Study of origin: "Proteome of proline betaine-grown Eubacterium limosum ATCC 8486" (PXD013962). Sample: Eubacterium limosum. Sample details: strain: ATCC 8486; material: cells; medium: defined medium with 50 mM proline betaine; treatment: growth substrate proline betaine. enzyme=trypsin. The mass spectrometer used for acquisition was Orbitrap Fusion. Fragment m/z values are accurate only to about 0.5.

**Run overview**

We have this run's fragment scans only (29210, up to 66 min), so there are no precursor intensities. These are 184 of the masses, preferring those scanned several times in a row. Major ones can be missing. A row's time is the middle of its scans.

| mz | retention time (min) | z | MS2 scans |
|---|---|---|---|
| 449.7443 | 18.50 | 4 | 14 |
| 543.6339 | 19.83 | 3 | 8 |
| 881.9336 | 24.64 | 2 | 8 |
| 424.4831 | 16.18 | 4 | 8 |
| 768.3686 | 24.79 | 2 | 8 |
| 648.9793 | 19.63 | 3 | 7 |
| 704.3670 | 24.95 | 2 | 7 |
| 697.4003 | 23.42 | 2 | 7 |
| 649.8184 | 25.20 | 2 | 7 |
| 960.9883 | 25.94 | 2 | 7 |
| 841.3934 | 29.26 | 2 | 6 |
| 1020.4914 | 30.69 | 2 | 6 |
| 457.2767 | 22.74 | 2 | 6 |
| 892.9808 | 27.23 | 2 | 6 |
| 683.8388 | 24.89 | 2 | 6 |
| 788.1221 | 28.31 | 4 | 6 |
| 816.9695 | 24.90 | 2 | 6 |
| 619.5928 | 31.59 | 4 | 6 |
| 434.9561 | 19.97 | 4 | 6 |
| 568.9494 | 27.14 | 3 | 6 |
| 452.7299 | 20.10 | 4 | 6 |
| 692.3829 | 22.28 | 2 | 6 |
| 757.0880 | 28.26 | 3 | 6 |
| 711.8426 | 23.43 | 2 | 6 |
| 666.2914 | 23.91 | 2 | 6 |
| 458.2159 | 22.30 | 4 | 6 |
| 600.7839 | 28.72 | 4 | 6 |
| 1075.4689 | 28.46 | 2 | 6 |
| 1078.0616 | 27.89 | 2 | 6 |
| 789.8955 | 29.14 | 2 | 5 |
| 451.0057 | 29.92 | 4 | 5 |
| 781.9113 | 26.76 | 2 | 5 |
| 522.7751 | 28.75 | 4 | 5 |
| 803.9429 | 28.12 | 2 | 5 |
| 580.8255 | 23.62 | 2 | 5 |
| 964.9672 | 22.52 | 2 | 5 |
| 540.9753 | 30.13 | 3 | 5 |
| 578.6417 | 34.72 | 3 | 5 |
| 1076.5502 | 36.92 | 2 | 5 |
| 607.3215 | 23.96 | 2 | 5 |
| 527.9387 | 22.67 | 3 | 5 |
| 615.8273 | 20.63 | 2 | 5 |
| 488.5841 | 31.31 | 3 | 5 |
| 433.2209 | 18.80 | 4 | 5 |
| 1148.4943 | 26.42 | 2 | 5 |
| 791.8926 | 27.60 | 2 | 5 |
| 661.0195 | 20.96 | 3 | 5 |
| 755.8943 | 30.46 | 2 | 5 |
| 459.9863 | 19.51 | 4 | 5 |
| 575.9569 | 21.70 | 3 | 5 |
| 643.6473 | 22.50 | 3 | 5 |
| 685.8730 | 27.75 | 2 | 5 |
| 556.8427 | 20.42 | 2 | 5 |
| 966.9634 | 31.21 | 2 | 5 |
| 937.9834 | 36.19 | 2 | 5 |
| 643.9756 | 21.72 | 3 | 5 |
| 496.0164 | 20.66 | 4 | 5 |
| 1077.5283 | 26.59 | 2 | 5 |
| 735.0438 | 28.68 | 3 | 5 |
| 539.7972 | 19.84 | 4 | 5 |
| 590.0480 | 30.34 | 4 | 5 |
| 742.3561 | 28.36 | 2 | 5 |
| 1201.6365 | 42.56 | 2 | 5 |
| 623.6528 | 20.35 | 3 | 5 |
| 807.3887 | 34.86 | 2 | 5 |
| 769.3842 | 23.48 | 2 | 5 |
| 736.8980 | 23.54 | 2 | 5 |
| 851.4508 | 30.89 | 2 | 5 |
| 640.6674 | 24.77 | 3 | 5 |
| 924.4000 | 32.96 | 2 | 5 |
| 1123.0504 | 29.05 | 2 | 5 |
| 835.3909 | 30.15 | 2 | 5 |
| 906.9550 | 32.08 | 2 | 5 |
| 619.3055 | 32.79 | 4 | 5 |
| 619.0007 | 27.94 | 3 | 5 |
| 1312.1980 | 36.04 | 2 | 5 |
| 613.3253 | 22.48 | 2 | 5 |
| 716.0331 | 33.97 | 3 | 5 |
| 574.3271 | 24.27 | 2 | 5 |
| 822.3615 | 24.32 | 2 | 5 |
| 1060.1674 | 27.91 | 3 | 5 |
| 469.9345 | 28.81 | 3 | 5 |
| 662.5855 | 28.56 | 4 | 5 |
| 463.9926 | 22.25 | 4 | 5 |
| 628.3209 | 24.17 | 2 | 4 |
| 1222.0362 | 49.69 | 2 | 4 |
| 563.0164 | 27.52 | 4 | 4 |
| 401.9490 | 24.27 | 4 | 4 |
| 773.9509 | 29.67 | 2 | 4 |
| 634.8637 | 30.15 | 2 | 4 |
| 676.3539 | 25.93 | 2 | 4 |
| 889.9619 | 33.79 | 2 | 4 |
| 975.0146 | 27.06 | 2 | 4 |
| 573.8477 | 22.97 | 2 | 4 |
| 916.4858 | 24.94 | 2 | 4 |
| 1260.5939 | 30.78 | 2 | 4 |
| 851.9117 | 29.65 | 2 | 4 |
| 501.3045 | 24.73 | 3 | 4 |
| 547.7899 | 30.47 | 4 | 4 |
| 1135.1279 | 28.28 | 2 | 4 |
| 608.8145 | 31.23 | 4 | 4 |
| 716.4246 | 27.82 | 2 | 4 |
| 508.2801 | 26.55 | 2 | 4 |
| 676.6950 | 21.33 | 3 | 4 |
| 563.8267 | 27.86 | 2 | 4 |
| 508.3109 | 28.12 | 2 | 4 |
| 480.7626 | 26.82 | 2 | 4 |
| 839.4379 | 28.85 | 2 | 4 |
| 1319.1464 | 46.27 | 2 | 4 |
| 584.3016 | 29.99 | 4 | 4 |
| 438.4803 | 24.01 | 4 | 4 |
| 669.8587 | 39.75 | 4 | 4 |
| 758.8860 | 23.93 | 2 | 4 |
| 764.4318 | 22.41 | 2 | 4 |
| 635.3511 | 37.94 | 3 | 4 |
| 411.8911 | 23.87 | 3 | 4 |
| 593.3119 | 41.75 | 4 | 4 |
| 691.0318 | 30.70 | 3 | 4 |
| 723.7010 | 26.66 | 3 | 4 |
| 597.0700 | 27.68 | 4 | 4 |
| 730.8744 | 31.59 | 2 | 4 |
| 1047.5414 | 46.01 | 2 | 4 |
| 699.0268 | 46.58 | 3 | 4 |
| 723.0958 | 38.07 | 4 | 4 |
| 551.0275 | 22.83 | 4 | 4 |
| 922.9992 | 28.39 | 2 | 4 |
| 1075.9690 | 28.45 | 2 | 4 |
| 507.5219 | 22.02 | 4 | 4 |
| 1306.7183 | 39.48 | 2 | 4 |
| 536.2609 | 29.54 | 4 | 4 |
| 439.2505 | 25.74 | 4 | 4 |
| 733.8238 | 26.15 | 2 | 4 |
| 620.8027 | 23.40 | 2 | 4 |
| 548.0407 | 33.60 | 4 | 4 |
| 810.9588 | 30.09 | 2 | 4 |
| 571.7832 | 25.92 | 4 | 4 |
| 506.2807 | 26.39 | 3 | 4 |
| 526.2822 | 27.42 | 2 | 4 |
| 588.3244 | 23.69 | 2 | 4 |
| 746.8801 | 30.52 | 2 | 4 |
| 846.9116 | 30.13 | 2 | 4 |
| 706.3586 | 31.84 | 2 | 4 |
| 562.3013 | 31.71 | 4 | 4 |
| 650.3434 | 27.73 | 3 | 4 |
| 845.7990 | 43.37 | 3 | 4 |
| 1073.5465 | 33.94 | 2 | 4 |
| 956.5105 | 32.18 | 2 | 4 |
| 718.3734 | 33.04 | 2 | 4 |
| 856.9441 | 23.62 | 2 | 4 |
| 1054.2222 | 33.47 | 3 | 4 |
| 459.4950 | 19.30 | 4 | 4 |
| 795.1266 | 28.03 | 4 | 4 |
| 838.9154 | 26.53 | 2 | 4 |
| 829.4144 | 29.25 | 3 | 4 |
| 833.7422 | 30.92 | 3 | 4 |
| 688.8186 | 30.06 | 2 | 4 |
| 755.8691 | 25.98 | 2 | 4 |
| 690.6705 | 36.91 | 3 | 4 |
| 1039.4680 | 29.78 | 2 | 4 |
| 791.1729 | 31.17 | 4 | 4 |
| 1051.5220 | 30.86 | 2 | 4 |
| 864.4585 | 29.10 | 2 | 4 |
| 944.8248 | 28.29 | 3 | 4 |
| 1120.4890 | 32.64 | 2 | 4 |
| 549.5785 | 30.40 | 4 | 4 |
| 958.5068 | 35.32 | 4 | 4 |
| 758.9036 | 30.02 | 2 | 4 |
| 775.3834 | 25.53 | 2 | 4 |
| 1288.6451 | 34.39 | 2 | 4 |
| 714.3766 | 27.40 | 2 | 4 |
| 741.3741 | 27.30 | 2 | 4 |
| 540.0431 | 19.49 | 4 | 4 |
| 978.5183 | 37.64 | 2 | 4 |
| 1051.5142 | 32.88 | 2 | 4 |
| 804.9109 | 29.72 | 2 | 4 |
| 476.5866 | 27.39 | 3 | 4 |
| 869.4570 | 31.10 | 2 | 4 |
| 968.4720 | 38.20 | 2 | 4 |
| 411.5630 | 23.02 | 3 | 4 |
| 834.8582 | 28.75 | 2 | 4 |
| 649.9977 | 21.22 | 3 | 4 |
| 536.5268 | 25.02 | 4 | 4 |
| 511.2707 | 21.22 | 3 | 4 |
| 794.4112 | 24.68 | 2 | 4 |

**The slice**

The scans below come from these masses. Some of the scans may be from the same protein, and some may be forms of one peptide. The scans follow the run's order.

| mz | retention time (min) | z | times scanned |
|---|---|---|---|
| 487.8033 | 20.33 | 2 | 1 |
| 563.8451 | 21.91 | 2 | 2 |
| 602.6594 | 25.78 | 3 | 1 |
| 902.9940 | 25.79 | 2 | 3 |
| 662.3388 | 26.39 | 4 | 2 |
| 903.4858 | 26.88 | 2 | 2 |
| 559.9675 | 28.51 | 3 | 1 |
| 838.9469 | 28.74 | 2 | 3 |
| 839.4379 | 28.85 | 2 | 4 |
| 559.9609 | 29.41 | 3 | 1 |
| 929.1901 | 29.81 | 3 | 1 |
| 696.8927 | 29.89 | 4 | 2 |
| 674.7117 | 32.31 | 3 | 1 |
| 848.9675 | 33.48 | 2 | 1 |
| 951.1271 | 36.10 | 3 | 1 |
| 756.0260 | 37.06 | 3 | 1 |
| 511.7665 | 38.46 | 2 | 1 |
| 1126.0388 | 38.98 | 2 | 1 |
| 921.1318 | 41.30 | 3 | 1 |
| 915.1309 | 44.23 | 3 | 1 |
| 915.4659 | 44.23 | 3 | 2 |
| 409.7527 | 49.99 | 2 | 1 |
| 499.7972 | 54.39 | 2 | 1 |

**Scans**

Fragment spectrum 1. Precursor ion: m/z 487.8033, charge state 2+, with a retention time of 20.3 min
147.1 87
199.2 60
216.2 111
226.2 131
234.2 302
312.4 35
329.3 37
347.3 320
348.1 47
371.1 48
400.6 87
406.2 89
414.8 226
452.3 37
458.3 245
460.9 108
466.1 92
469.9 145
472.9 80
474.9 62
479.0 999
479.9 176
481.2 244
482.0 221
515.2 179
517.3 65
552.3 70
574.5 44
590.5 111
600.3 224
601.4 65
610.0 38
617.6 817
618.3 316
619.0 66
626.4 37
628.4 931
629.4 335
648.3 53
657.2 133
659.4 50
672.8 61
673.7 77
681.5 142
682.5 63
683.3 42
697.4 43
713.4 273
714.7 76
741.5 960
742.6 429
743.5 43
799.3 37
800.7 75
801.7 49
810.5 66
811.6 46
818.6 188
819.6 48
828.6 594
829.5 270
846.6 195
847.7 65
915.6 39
Peak assignments:
precursor-H2O 2+ 479.0
b7 741.5
b6 628.4
b8 828.6
b7 isotope 742.6
b6 isotope 629.4
y3 347.3
y2 234.2
y7-H2O or a7 713.4
b8 isotope 829.5
b4 458.3
b8 2+ 414.8
y8 818.6
b5 515.2
b2-H2O 226.2
a2 or y2-H2O 216.2
y1 147.1
b8-H2O 810.5
y5 517.3
y8 isotope 819.6
y3-H2O 329.3
Top hit: RSTIGILSK, probability 98%

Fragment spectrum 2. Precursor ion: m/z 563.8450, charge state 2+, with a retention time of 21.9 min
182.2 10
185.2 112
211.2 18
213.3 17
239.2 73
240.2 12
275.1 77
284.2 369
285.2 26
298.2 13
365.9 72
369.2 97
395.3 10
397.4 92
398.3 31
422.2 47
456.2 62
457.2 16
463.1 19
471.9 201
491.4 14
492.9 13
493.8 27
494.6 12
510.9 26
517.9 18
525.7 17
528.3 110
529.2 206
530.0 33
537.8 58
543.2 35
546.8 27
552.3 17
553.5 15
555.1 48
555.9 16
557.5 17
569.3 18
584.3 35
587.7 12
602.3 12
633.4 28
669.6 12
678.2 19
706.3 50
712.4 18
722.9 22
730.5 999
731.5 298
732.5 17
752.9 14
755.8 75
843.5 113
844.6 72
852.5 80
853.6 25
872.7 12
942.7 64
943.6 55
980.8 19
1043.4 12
Peak assignments:
y7 730.5
b3 284.2
y7 isotope 731.5
y9 2+ 471.9
y8 843.5
b2 185.2
y10 2+ 528.3
a4 369.2
b4 397.4
b9 852.5
y2 275.1
y7 2+ 365.9
y8 isotope 844.6
y9 942.7
y8 2+ 422.2
b4 isotope 398.3
y6 633.4
b9 isotope 853.6
Top hit: ALVIPGSVDKK, probability 99%

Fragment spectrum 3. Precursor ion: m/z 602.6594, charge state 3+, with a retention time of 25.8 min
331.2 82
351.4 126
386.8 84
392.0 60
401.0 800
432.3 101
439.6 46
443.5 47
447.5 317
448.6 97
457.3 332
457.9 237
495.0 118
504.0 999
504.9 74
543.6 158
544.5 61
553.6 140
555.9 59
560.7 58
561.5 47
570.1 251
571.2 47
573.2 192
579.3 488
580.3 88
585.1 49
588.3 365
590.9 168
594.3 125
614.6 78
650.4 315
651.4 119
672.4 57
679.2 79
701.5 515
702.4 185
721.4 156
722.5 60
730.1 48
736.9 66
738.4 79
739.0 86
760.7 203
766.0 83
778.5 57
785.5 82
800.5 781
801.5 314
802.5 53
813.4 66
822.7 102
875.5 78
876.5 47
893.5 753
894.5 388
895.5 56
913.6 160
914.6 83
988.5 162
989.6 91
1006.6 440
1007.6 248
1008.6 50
Peak assignments:
y10 2+ 504.0
b7 2+ 401.0
b7 800.5
y9 893.5
b6 701.5
y5 or b11 2+ 579.3
y10 1006.6
y9 isotope 894.5
b5 588.3
b8 2+ 457.3
y9 2+ 447.5
y6 650.4
b7 isotope 801.5
y10 isotope 1007.6
b6 isotope 702.4
y10-H2O 988.5
b8 913.6
b10 2+ 543.6
y7 721.4
y11 2+ 553.6
b6 2+ 351.4
y6 isotope 651.4
y10-H2O 2+ 495.0
y4 432.3
y10-H2O isotope 989.6
b8 isotope 914.6
y3 331.2
b14 2+ 738.4
b12 2+ 614.6
y9-H2O 875.5
y7 isotope 722.5
y8 778.5
Top hit: KTETQIVIN[Deamidated]GAAFTSPK, probability 98%

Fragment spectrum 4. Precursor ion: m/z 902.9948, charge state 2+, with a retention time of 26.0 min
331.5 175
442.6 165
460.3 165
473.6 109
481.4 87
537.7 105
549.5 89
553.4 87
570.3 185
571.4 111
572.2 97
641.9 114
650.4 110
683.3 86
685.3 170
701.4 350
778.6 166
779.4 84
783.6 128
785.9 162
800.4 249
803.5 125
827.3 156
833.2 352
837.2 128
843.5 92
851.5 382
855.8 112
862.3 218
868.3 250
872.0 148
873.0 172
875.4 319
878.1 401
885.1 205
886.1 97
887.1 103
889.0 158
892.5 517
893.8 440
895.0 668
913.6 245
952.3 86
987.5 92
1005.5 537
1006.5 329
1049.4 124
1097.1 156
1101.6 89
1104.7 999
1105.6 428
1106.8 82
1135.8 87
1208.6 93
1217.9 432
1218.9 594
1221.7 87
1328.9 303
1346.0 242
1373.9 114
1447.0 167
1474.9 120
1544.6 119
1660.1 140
Relative to scan 3, the neutral mass is about 0.98 Da lighter. The peaks in common include scan 3's b6, b7, b8, y6 and y8.
Peak assignments:
y11 1104.7
y10 1005.5
y9 892.5
y12 1217.9
y11 isotope 1105.6
b6 701.4
y10 isotope 1006.5
b7 800.4
b8 913.6
y13 1346.0
b5-H2O 570.3
y3 or a3 331.5
y14 1447.0
y8 778.6
b4 460.3
b7-NH3 783.6
b14 1474.9
b13 1373.9
y6 650.4
b12-H2O 1208.6
y10-H2O 987.5
b6-H2O 683.3
y8 isotope 779.4
Top hit: KTETQIVINGAAFTSPK, probability 99%

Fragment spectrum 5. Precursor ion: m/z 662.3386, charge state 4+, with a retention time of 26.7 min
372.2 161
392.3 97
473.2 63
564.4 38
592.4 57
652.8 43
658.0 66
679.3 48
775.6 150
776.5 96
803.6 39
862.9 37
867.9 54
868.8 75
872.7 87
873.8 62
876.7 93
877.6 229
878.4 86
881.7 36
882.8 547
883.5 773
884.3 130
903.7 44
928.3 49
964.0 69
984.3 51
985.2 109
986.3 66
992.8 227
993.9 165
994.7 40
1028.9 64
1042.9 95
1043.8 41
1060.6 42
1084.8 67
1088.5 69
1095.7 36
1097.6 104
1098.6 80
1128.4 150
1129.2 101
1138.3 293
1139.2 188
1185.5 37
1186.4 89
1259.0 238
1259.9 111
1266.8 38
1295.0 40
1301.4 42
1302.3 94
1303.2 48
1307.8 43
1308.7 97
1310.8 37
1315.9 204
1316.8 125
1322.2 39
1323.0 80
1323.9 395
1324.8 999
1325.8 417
Peak assignments: no assignments
Top hit: unassigned

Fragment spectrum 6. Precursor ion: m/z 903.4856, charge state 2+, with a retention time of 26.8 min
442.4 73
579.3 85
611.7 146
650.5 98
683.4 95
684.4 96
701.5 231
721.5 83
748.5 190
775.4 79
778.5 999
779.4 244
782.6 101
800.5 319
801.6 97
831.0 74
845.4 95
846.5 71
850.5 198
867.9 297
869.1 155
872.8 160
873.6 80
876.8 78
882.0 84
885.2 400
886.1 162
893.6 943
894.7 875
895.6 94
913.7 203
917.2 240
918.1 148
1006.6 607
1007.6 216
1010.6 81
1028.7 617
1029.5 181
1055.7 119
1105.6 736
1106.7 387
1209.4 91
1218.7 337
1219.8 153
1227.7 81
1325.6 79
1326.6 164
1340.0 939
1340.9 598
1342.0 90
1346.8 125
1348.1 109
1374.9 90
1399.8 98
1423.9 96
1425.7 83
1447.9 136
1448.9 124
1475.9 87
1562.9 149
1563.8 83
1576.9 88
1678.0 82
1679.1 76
The same neutral mass as scan 3, in a different charge state. The peaks in common include scan 3's b6, b7, b8, y6, y7, y8, y9 and y10.
Peak assignments:
y8 778.5
y9 893.6
y11 1105.6
b9 1028.7
y10 1006.6
y11 isotope 1106.7
y12 1218.7
b7 800.5
y8 isotope 779.4
b6 701.5
y10 isotope 1007.6
b8 913.7
b9 isotope 1029.5
y12 isotope 1219.8
b15 1562.9
y14 1447.9
y13 1346.8
y14 isotope 1448.9
b7-H2O 782.6
y6 650.5
b7 isotope 801.6
b6-NH3 684.4
b6-H2O 683.4
b13 1374.9
y15 1576.9
b14 1475.9
y5 579.3
y7 721.5
b15 isotope 1563.8
y16 1678.0
b12 1227.7
b9-H2O 1010.6
y16 isotope 1679.1
b4-H2O 442.4
Top hit: KTETQIVIN[Deamidated]GAAFTSPK, probability 99%

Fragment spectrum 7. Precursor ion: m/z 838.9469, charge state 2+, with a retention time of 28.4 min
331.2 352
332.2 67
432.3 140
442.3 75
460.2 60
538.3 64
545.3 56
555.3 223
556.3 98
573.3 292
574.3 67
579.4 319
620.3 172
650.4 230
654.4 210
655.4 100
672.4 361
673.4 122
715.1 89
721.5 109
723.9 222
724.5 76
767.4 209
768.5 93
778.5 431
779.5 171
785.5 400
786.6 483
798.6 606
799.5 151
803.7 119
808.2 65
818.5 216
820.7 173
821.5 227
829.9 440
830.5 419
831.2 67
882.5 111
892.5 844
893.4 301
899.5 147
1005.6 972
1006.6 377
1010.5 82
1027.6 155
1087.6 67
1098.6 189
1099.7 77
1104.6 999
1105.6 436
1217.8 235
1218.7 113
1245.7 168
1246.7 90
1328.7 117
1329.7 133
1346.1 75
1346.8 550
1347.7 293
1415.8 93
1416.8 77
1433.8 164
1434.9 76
Compared with scan 4, this peptide measures about 128.10 Da lighter. Shared peaks include that scan's y6, y8, y9, y10, y11 and y12. Moved by the same mass: scan 4's b4 to 332.2 (b3 here), b6 to 573.3 (b5 here), b7 to 672.4 (b6 here), b8 to 785.5 (b7 here), b13 to 1245.7 (b12 here).
Peak assignments:
y11 1104.6
y10 1005.6
y9 892.5
b13 1346.8
precursor-H2O 2+ 829.9
y11 isotope 1105.6
y8 778.5
b7 785.5
y10 isotope 1006.6
b6 672.4
y3 331.2
y5 579.4
y9 isotope 893.4
b13 isotope 1347.7
b5 573.3
y12 1217.8
y6 650.4
b5-H2O 555.3
y14 2+ 723.9
b6-H2O 654.4
b7-H2O 767.4
b11 1098.6
y8 isotope 779.5
b12 1245.7
b14 1433.8
b10 1027.6
b8 899.5
y4 432.3
b13-NH3 1329.7
b6 isotope 673.4
b13-H2O or y13-NH3 1328.7
y12 isotope 1218.7
b8-NH3 882.5
y7 721.5
b14-H2O 1415.8
b12 isotope 1246.7
y14-H2O 2+ 715.1
b10-NH3 1010.5
b11 isotope 1099.7
b14 isotope 1434.9
b4-H2O 442.3
y11-NH3 1087.6
b5 isotope 574.3
b3 332.2
b4 460.2
a5 545.3
Top hit: TETQIVINGAAFTSPK, probability 99%

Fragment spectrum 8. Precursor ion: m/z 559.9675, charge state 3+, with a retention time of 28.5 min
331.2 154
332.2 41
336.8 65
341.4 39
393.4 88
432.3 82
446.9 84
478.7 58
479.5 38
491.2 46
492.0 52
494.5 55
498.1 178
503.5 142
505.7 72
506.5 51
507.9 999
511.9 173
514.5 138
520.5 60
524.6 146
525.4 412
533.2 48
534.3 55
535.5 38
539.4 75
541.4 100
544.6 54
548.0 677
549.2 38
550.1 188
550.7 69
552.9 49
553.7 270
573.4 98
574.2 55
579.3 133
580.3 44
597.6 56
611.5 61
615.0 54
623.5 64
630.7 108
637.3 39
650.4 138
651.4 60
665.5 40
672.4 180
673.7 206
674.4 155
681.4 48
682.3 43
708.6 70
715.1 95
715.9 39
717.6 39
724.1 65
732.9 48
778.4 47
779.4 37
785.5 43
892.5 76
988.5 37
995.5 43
Peak assignments:
precursor-H2O 3+ 553.7
y13 2+ or b13 2+ 673.7
b11 2+ 550.1
b6 672.4
y3 331.2
y10 2+ 503.5
y6 650.4
b10 2+ 514.5
y5 579.3
b5 573.4
y14-H2O 2+ 715.1
b7 2+ 393.4
y9 2+ 446.9
y4 432.3
y9 892.5
y14 2+ 724.1
y6 isotope 651.4
y11 2+ 552.9
y8 778.4
y5 isotope 580.3
b7 785.5
Top hit: TETQIVINGAAFTSPK isolated at M+1, probability 99%

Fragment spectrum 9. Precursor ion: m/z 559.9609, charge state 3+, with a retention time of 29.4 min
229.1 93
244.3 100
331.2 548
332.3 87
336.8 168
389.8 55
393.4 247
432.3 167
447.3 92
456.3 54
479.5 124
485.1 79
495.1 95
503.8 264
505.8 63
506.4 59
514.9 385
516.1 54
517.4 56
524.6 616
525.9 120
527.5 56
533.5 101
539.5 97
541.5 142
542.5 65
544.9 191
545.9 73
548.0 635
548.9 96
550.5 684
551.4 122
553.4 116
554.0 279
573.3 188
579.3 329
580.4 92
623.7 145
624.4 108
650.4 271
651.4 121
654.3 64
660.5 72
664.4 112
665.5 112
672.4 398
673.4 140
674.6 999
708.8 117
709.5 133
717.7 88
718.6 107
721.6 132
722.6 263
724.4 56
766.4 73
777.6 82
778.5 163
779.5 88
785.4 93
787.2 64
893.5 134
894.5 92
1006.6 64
Against scan 7, the neutral mass is about 0.98 Da heavier. Recurring here: scan 7's b7, y3, y4, y5, y6, y7, y8 and y14 2+.
Peak assignments:
b13 2+ 674.6
b11 2+ 550.5
y3 331.2
b6 672.4
b10 2+ 514.9
y5 579.3
y6 650.4
y10 2+ 503.8
b5 573.3
y4 432.3
y8 778.5
b11-H2O 2+ 541.5
b6 isotope 673.4
y9 893.5
y7 721.6
b9 2+ 479.5
y6 isotope 651.4
y11 2+ 553.4
y2 244.3
b7 785.4
y5 isotope 580.4
y9 isotope 894.5
y9 2+ 447.3
y8 isotope 779.5
b15 2+ 766.4
y10 1006.6
b10-H2O 2+ 505.8
y14 2+ 724.4
y8 2+ 389.8
Top hit: TETQIVIN[Deamidated]GAAFTSPK, probability 98%

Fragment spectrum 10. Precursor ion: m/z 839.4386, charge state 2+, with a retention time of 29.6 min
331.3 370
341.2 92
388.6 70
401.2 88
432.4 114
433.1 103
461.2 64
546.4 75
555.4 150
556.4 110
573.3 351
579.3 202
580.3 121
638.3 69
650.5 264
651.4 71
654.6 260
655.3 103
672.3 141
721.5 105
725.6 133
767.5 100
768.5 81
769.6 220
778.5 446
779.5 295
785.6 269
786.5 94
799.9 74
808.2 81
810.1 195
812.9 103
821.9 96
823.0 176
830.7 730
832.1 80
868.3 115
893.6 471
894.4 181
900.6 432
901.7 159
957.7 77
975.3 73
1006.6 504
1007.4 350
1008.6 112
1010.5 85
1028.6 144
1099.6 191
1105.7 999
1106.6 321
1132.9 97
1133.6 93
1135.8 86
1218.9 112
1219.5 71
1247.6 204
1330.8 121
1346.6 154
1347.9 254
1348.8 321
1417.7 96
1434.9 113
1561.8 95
Same neutral mass as scan 9, in a different charge state and at about the same time. Recurring here: that scan's b7, y3, y5, y6, y7, y8, y9 and y10.
Peak assignments:
y11 1105.7
precursor-H2O 2+ 830.7
y10 1006.6
y9 893.6
y8 778.5
b8 900.6
y3 331.3
b5 573.3
y10 isotope 1007.4
y11 isotope 1106.6
b7 785.6
y6 650.5
b6-H2O 654.6
b13 1347.9
y5 579.3
b11 1099.6
y9 isotope 894.4
b8 isotope 901.7
b5-H2O 555.4
b10 1028.6
b6 672.3
b13-NH3 1330.8
y4 or a4 432.4
b14 1434.9
y12 1218.9
y7 721.5
b7-H2O 767.5
b14-NH3 1417.7
b7 isotope 786.5
b10-H2O 1010.5
b9 957.7
y6 isotope 651.4
Top hit: TETQIVIN[Deamidated]GAAFTSPK, probability 99%

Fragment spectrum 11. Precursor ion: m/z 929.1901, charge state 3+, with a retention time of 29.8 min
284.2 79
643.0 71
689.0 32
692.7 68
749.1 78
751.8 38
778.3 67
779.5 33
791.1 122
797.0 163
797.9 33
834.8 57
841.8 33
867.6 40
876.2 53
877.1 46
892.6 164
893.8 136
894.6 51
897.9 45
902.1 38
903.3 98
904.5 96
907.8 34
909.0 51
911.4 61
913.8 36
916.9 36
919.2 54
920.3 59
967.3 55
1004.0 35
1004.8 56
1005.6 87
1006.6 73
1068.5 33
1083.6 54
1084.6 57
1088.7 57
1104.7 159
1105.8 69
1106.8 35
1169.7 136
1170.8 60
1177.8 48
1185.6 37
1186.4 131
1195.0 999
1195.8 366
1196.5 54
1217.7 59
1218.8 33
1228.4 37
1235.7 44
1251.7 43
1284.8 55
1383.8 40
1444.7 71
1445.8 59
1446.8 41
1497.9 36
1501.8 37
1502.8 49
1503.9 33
Peak assignments:
y23 2+ 1195.0
y9 892.6
y23 3+ 797.0
y11 1104.7
y23-H2O 3+ 791.1
y17 2+ 903.3
y10 1005.6
b3 284.2
y11 isotope 1105.8
y8 778.3
y12 1217.7
y18 2+ 967.3
y8 isotope 779.5
y12 isotope 1218.8
Top hit: ALVIPGSVDKKTETQIVINGAAFTSPK isolated at M+1, probability 85%

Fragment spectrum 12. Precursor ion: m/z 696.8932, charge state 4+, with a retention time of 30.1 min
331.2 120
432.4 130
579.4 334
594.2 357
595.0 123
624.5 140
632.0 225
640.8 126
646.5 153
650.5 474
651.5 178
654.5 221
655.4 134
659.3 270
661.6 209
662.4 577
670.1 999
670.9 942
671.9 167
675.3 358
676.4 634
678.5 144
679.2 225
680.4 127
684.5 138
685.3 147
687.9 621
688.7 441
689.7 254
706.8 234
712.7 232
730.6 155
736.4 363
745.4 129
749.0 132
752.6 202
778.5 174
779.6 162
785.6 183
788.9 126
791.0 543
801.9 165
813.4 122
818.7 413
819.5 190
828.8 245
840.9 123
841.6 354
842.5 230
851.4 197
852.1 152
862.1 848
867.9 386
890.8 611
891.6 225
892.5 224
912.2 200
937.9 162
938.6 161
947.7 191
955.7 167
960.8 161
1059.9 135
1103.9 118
Relative to scan 7, the neutral mass is about 1107.66 Da heavier. Recurring here: that scan's y3, y4, y5, y6 and y8.
Peak assignments:
b13 2+ 670.1
b17 2+ 890.8
y6 650.5
y25 3+ 867.9
b22 3+ 736.4
b17 3+ 594.2
y5 579.4
y6 isotope 651.5
y8 778.5
y4 432.4
b16 2+ 840.9
y3 331.2
b22 2+ 1103.9
Top hit: ALVIPGSVDKKTETQIVINGAAFTSPK, probability 99%

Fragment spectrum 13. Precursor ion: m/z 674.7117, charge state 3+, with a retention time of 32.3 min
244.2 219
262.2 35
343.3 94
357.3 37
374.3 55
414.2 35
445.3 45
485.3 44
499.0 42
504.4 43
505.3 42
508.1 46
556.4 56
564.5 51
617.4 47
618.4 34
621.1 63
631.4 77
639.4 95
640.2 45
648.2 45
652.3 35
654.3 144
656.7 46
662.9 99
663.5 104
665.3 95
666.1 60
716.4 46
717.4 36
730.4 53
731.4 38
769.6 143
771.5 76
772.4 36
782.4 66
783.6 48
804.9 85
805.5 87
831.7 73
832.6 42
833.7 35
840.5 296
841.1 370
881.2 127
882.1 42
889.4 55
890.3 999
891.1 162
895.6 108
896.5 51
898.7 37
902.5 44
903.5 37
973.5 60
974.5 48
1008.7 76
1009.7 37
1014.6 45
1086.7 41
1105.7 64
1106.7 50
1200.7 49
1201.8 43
Peak assignments:
b17 2+ 890.3
y16 2+ 841.1
b16 2+ 840.5
y2 244.2
b14 2+ 769.6
b17-H2O 2+ 881.2
b8 895.6
y3 343.3
b15 2+ 804.9
y8 771.5
b9 1008.7
b7 782.4
b10-H2O 1105.7
y12 2+ 621.1
y6 556.4
y11 2+ 564.5
b8 isotope 896.5
y10 1014.6
y5 485.3
b9 isotope 1009.7
y17 2+ 898.7
y8 isotope 772.4
y4 414.2
Top hit: LLN[Deamidated]QAQLLLDQTNAAAVPK, probability 60%; or LLNQAQ[Deamidated]LLLDQTNAAAVPK, probability 20%; or LLNQ[Deamidated]AQLLLDQTNAAAVPK, probability 10%
Same sequence; the site is what is uncertain.

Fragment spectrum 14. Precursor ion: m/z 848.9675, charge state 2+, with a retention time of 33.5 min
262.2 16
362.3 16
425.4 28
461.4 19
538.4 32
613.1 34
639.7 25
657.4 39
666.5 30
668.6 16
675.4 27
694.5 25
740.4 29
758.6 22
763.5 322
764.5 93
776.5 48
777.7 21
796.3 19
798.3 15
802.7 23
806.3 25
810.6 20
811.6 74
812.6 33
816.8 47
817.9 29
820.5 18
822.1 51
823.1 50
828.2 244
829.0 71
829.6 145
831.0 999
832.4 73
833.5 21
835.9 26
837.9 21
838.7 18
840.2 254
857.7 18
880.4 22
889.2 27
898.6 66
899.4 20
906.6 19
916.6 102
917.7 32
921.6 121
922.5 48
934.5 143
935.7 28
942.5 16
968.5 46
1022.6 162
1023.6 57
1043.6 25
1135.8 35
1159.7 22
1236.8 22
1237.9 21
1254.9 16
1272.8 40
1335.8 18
Peak assignments:
y7 763.5
precursor-H2O 2+ 840.2
y10 1022.6
b8-H2O 829.6
b9 934.5
y9 921.6
b9-H2O 916.6
y7 isotope 764.5
y10 isotope 1023.6
b7 776.5
y9 isotope 922.5
b13 1272.8
b6-H2O 657.4
y11 1135.8
y4 538.4
b9-H2O isotope 917.7
y6 666.5
y3 425.4
b9 isotope 935.7
b6 675.4
b12 1159.7
y12 1236.8
b7-H2O 758.6
b7 isotope 777.7
y12 isotope 1237.9
b4 461.4
b3 362.3
Top hit: TFLVTLTASPGAIYSR, probability 99%

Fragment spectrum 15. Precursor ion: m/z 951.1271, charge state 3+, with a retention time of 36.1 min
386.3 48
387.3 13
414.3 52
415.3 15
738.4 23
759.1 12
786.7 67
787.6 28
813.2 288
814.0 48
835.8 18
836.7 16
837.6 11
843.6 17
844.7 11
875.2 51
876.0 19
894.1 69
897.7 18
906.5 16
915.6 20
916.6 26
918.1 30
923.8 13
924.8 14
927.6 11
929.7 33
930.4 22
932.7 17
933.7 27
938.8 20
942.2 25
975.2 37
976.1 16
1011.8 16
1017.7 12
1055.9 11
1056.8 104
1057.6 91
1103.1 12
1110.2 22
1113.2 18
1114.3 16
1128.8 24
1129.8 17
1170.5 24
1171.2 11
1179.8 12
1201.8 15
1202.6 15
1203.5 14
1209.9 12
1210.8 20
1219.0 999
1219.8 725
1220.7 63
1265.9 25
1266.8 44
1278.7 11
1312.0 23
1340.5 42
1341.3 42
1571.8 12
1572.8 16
Peak assignments:
y21 2+ 1219.0
y21 3+ 813.2
y18 2+ 1056.8
y14 2+ 786.7
b4 414.3
a4 386.3
y23 2+ 1340.5
y17 2+ 975.2
b7 738.4
b4 isotope 415.3
Top hit: AVGWPNIYDYVPGMGEAWPKDEQVK isolated at M+2, probability 85%

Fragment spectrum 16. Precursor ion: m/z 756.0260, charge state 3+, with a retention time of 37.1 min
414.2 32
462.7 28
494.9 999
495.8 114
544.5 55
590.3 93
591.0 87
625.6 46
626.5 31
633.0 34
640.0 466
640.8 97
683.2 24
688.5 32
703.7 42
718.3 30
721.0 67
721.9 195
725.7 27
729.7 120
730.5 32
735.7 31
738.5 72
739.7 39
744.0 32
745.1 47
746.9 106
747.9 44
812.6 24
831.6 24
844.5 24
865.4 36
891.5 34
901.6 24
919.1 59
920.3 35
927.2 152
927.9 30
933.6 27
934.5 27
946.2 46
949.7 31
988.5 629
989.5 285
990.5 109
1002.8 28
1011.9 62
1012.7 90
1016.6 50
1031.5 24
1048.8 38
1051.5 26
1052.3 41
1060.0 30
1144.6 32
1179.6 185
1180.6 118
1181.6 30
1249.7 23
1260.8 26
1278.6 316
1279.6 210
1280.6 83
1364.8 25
Peak assignments:
y9 2+ 494.9
y9 988.5
b11 2+ 640.0
b11 1278.6
y9 isotope 989.5
b11 isotope 1279.6
b10 1179.6
y16 2+ 927.2
b10 isotope 1180.6
b10 2+ 590.3
b7 738.5
y10 2+ 544.5
b9 1016.6
y8 891.5
b12 2+ 688.5
b4 414.2
b19-H2O 2+ 1051.5
b8 901.6
Top hit: AVGWPNIYDYVPGM[Oxidation]GEAWPK, probability 90%

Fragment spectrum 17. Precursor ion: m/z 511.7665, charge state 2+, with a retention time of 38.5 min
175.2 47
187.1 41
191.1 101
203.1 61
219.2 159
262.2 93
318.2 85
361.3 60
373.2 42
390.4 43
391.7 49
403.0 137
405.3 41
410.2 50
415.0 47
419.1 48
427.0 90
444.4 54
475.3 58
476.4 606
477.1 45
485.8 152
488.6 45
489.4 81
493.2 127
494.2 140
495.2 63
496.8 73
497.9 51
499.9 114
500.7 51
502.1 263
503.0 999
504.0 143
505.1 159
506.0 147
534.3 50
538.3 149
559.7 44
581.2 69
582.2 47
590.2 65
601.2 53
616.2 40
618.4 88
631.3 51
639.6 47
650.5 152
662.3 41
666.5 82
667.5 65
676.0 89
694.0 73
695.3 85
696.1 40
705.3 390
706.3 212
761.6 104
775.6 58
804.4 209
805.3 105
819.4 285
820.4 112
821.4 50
Peak assignments:
precursor-H2O 2+ 503.0
y8 2+ 476.4
y6 705.3
y6 isotope 706.3
y7 804.4
b2 219.2
y7 2+ 403.0
y7 isotope 805.3
a2 191.1
y2 262.2
y5 618.4
b3 318.2
y4 489.4
y3 361.3
b5 534.3
y1 175.2
b6 662.3
b4 405.3
Top hit: AFVSEQVSR, probability 99%

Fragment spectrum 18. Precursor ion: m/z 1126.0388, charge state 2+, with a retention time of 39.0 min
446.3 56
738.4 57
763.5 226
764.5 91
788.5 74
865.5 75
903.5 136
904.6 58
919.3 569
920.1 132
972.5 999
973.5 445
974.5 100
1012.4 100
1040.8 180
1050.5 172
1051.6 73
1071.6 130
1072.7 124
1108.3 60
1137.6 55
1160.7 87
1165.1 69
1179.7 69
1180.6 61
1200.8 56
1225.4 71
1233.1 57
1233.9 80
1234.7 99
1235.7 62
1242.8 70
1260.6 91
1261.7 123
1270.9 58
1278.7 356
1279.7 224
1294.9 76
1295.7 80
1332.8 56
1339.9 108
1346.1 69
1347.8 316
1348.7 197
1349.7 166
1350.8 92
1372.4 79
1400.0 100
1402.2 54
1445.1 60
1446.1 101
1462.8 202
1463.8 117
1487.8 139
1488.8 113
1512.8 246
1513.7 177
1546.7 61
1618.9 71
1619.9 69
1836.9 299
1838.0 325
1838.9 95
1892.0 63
Peak assignments:
y9 972.5
y16 2+ 919.3
y9 isotope 973.5
b11 1278.7
y16 isotope 1838.0
a12 1347.8
y16 1836.9
y13 1512.8
b11 isotope 1279.7
y18 2+ 1040.8
y13 isotope 1513.7
y12 1349.7
y10 1071.6
b11-NH3 1261.7
y11 1234.7
y12 isotope 1350.8
b11-H2O 1260.6
b10 1179.7
y11 isotope 1235.7
b14-NH3 1546.7
b10 isotope 1180.6
b7 738.4
y12-NH3 1332.8
Top hit: AVGWPNIYDYVPGMGEAWPK isolated at M+1, probability 90%

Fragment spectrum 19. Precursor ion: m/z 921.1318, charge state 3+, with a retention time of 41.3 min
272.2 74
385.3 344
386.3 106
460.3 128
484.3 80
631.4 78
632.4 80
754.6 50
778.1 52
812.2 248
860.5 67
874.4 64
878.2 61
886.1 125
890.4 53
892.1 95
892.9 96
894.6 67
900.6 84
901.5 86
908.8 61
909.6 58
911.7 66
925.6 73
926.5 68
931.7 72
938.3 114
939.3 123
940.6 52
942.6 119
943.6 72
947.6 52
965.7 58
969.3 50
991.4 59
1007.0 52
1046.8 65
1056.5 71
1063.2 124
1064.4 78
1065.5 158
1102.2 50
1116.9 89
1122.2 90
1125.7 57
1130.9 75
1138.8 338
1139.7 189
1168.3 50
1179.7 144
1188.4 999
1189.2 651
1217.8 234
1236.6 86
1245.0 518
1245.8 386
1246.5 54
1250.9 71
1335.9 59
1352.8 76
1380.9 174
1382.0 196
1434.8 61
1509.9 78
Peak assignments:
b22 2+ 1188.4
b23 2+ 1245.0
y3 385.3
b21 2+ 1138.8
b20 2+ 1065.5
a4 460.3
y20 2+ 1063.2
b8 942.6
y3 isotope 386.3
y17-H2O 2+ 900.6
y4 484.3
y5 631.4
b12 1352.8
y2 272.2
b8 isotope 943.6
Top hit: LFNLFGSYPAEIGVSM[Oxidation]EDAAFVLPR isolated at M+2, probability 85%

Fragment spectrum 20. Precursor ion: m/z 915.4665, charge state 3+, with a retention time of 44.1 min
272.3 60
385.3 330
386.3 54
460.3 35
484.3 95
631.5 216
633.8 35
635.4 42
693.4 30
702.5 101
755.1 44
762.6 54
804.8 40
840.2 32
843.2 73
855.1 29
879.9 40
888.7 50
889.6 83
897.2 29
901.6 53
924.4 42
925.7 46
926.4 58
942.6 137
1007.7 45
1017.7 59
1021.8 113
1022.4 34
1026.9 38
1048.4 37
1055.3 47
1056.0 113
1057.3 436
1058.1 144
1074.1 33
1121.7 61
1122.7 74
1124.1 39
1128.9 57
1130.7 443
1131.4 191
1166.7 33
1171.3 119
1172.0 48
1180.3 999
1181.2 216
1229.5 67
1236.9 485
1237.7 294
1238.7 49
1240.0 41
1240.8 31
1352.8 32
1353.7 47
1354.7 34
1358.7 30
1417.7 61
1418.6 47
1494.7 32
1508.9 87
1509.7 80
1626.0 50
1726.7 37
Peak assignments:
b22 2+ 1180.3
b23 2+ 1236.9
b21 2+ 1130.7
b20 2+ 1057.3
y3 385.3
y5 631.5
b8 942.6
b22-H2O 2+ 1171.3
b19 2+ 1021.8
y6 702.5
y4 484.3
b14 1508.9
b14 isotope 1509.7
b21-H2O 2+ 1121.7
y2 272.3
y9 1017.7
y21 2+ 1128.9
y3 isotope 386.3
y17 2+ 901.6
y8 888.7
y20 2+ 1055.3
b14 2+ 755.1
b5 635.4
b12 1352.8
b16-H2O 2+ 855.1
Top hit: LFNLFGSYPAEIGVSMEDAAFVLPR isolated at M+1, probability 99%

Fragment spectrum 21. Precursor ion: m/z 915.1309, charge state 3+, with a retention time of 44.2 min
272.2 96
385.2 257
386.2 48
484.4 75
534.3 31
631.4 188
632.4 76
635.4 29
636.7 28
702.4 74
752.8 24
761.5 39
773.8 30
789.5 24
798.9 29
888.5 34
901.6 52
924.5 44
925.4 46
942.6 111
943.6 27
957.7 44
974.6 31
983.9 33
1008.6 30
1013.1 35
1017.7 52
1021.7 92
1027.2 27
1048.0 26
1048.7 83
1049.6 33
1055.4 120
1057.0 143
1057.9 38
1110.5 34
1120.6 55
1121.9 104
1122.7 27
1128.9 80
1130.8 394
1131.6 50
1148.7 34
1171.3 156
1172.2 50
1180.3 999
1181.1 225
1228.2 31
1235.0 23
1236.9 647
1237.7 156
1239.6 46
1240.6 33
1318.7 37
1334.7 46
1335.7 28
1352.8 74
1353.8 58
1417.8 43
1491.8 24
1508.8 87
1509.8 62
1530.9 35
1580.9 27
Peak assignments:
b22 2+ 1180.3
b23 2+ 1236.9
b21 2+ 1130.8
y3 385.2
y5 631.4
b22-H2O 2+ 1171.3
b20 2+ 1057.0
y20 2+ 1055.4
b8 942.6
b21-H2O 2+ 1121.9
y2 272.2
b19 2+ 1021.7
b14 1508.8
y5 isotope 632.4
y4 484.4
y6 702.4
b12 1352.8
b14 isotope 1509.8
b12 isotope 1353.8
y17 2+ 901.6
y3 isotope 386.2
b11 1239.6
b8-H2O 924.5
b7-H2O 761.5
y8 888.5
b10 1110.5
y10 1148.7
b11 isotope 1240.6
b5 635.4
b8 isotope 943.6
b20-H2O 2+ 1048.0
b14-NH3 1491.8
b15-H2O 2+ 789.5
Top hit: LFNLFGSYPAEIGVSMEDAAFVLPR, probability 99%

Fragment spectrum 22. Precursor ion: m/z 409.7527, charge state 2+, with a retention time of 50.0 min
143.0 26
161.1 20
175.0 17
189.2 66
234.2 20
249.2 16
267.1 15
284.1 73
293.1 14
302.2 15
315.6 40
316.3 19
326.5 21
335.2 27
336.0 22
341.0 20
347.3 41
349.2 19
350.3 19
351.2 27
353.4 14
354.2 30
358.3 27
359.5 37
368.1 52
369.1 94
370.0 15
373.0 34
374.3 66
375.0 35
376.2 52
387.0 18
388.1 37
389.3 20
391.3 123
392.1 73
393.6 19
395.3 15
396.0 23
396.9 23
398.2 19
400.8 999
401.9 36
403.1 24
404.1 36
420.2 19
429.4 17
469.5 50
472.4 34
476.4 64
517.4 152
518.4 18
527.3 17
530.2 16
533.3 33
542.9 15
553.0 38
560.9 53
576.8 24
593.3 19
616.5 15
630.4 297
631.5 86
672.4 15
Relative to scan 1, this peptide measures about 156.10 Da lighter. The peaks in common include that scan's y3 and y5. Moved by the same mass: scan 1's b6 to 472.4 (b5 here).
Peak assignments:
precursor-H2O 2+ 400.8
y6 630.4
y5 517.4
y6 isotope 631.5
b2 189.2
y3 347.3
b5 472.4
a2 161.1
y5 isotope 518.4
Top hit: STIGILSK, probability 99%

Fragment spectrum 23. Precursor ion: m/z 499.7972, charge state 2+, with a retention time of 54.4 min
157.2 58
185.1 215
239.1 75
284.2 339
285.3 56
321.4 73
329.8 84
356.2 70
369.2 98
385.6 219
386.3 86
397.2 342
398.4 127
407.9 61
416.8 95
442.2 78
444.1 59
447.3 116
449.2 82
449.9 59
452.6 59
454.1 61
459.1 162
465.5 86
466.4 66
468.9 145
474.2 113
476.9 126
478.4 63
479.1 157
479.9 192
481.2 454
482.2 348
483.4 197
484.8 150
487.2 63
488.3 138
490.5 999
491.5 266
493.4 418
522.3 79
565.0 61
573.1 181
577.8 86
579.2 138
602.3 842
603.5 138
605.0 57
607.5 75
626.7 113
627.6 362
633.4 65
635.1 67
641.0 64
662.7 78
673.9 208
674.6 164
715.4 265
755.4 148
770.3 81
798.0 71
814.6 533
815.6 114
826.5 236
Compared with scan 2, the neutral mass is about 128.10 Da lighter. The peaks in common include scan 2's b2, b3 and b4. Moved by the same mass, divided by the ion's charge: that scan's y7 to 602.3 (y6 here), y8 to 715.4 (y7 here), y9 to 814.6 (y8 here), y9 2+ to 407.9 (y8 2+ here).
Peak assignments:
precursor-H2O 2+ 490.5
y6 602.3
y8 814.6
b4 397.2
b3 284.2
y7 715.4
b2 185.1
y6 isotope 603.5
b4 isotope 398.4
y8 isotope 815.6
a4 369.2
y5-H2O 487.2
y8 2+ 407.9
a2 157.2
Top hit: ALVIPGSVDK, probability 90%

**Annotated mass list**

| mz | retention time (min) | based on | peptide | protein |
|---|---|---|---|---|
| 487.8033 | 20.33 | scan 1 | RSTIGILSK | Vitamin B12 dependent methionine synthase, activation domain (A0AAC9QUI6) |
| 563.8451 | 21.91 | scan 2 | ALVIPGSVDKK | Vitamin B12 dependent methionine synthase, activation domain (A0AAC9QUI6) |
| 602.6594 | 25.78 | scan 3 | KTETQIVIN[Deamidated]GAAFTSPK | Vitamin B12 dependent methionine synthase, activation domain (A0AAC9QUI6) |
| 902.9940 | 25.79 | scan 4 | KTETQIVINGAAFTSPK | Vitamin B12 dependent methionine synthase, activation domain (A0AAC9QUI6) |
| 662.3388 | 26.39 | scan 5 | unknown | - |
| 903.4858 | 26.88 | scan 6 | KTETQIVIN[Deamidated]GAAFTSPK | Vitamin B12 dependent methionine synthase, activation domain (A0AAC9QUI6) |
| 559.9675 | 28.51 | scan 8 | TETQIVINGAAFTSPK isolated at M+1 | Vitamin B12 dependent methionine synthase, activation domain (A0AAC9QUI6) |
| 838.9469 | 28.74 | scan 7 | TETQIVINGAAFTSPK | Vitamin B12 dependent methionine synthase, activation domain (A0AAC9QUI6) |
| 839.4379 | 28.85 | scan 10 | TETQIVIN[Deamidated]GAAFTSPK | Vitamin B12 dependent methionine synthase, activation domain (A0AAC9QUI6) |
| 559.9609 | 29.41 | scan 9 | TETQIVIN[Deamidated]GAAFTSPK | Vitamin B12 dependent methionine synthase, activation domain (A0AAC9QUI6) |
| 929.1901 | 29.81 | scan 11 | ALVIPGSVDKKTETQIVINGAAFTSPK isolated at M+1 | Vitamin B12 dependent methionine synthase, activation domain (A0AAC9QUI6) |
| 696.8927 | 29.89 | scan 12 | ALVIPGSVDKKTETQIVINGAAFTSPK | Vitamin B12 dependent methionine synthase, activation domain (A0AAC9QUI6) |
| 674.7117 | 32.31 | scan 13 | LLN[Deamidated]QAQLLLDQTNAAAVPK (site uncertain) | Vitamin B12 dependent methionine synthase, activation domain (A0AAC9QUI6) |
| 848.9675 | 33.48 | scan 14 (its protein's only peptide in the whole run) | TFLVTLTASPGAIYSR | aroK (rests on one peptide) |
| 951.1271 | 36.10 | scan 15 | AVGWPNIYDYVPGMGEAWPKDEQVK isolated at M+2 | Vitamin B12 dependent methionine synthase, activation domain (A0AAC9QUI6) |
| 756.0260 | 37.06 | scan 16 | AVGWPNIYDYVPGM[Oxidation]GEAWPK | Vitamin B12 dependent methionine synthase, activation domain (A0AAC9QUI6) |
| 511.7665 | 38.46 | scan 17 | AFVSEQVSR | Vitamin B12 dependent methionine synthase, activation domain (A0AAC9QUI6) |
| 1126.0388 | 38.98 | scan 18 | AVGWPNIYDYVPGMGEAWPK isolated at M+1 | Vitamin B12 dependent methionine synthase, activation domain (A0AAC9QUI6) |
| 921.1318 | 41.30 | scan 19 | LFNLFGSYPAEIGVSM[Oxidation]EDAAFVLPR isolated at M+2 | Vitamin B12 dependent methionine synthase, activation domain (A0AAC9QUI6) |
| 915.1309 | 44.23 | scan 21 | LFNLFGSYPAEIGVSMEDAAFVLPR | Vitamin B12 dependent methionine synthase, activation domain (A0AAC9QUI6) |
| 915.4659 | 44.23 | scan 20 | LFNLFGSYPAEIGVSMEDAAFVLPR isolated at M+1 | Vitamin B12 dependent methionine synthase, activation domain (A0AAC9QUI6) |
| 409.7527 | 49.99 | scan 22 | STIGILSK | Vitamin B12 dependent methionine synthase, activation domain (A0AAC9QUI6) |
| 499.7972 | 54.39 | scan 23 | ALVIPGSVDK | Vitamin B12 dependent methionine synthase, activation domain (A0AAC9QUI6) |

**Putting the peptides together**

- Scans 1, 2, 3, 4, 6, 7, 8, 9, 10, 11, 12, 13, 15, 16, 17, 18, 19, 20, 21, 22 and 23: 12 peptides of Vitamin B12 dependent methionine synthase, activation domain (B2M23_10420, A0AAC9QUI6). These scans cover residues 30-75 and 126-193 of its 195 residues.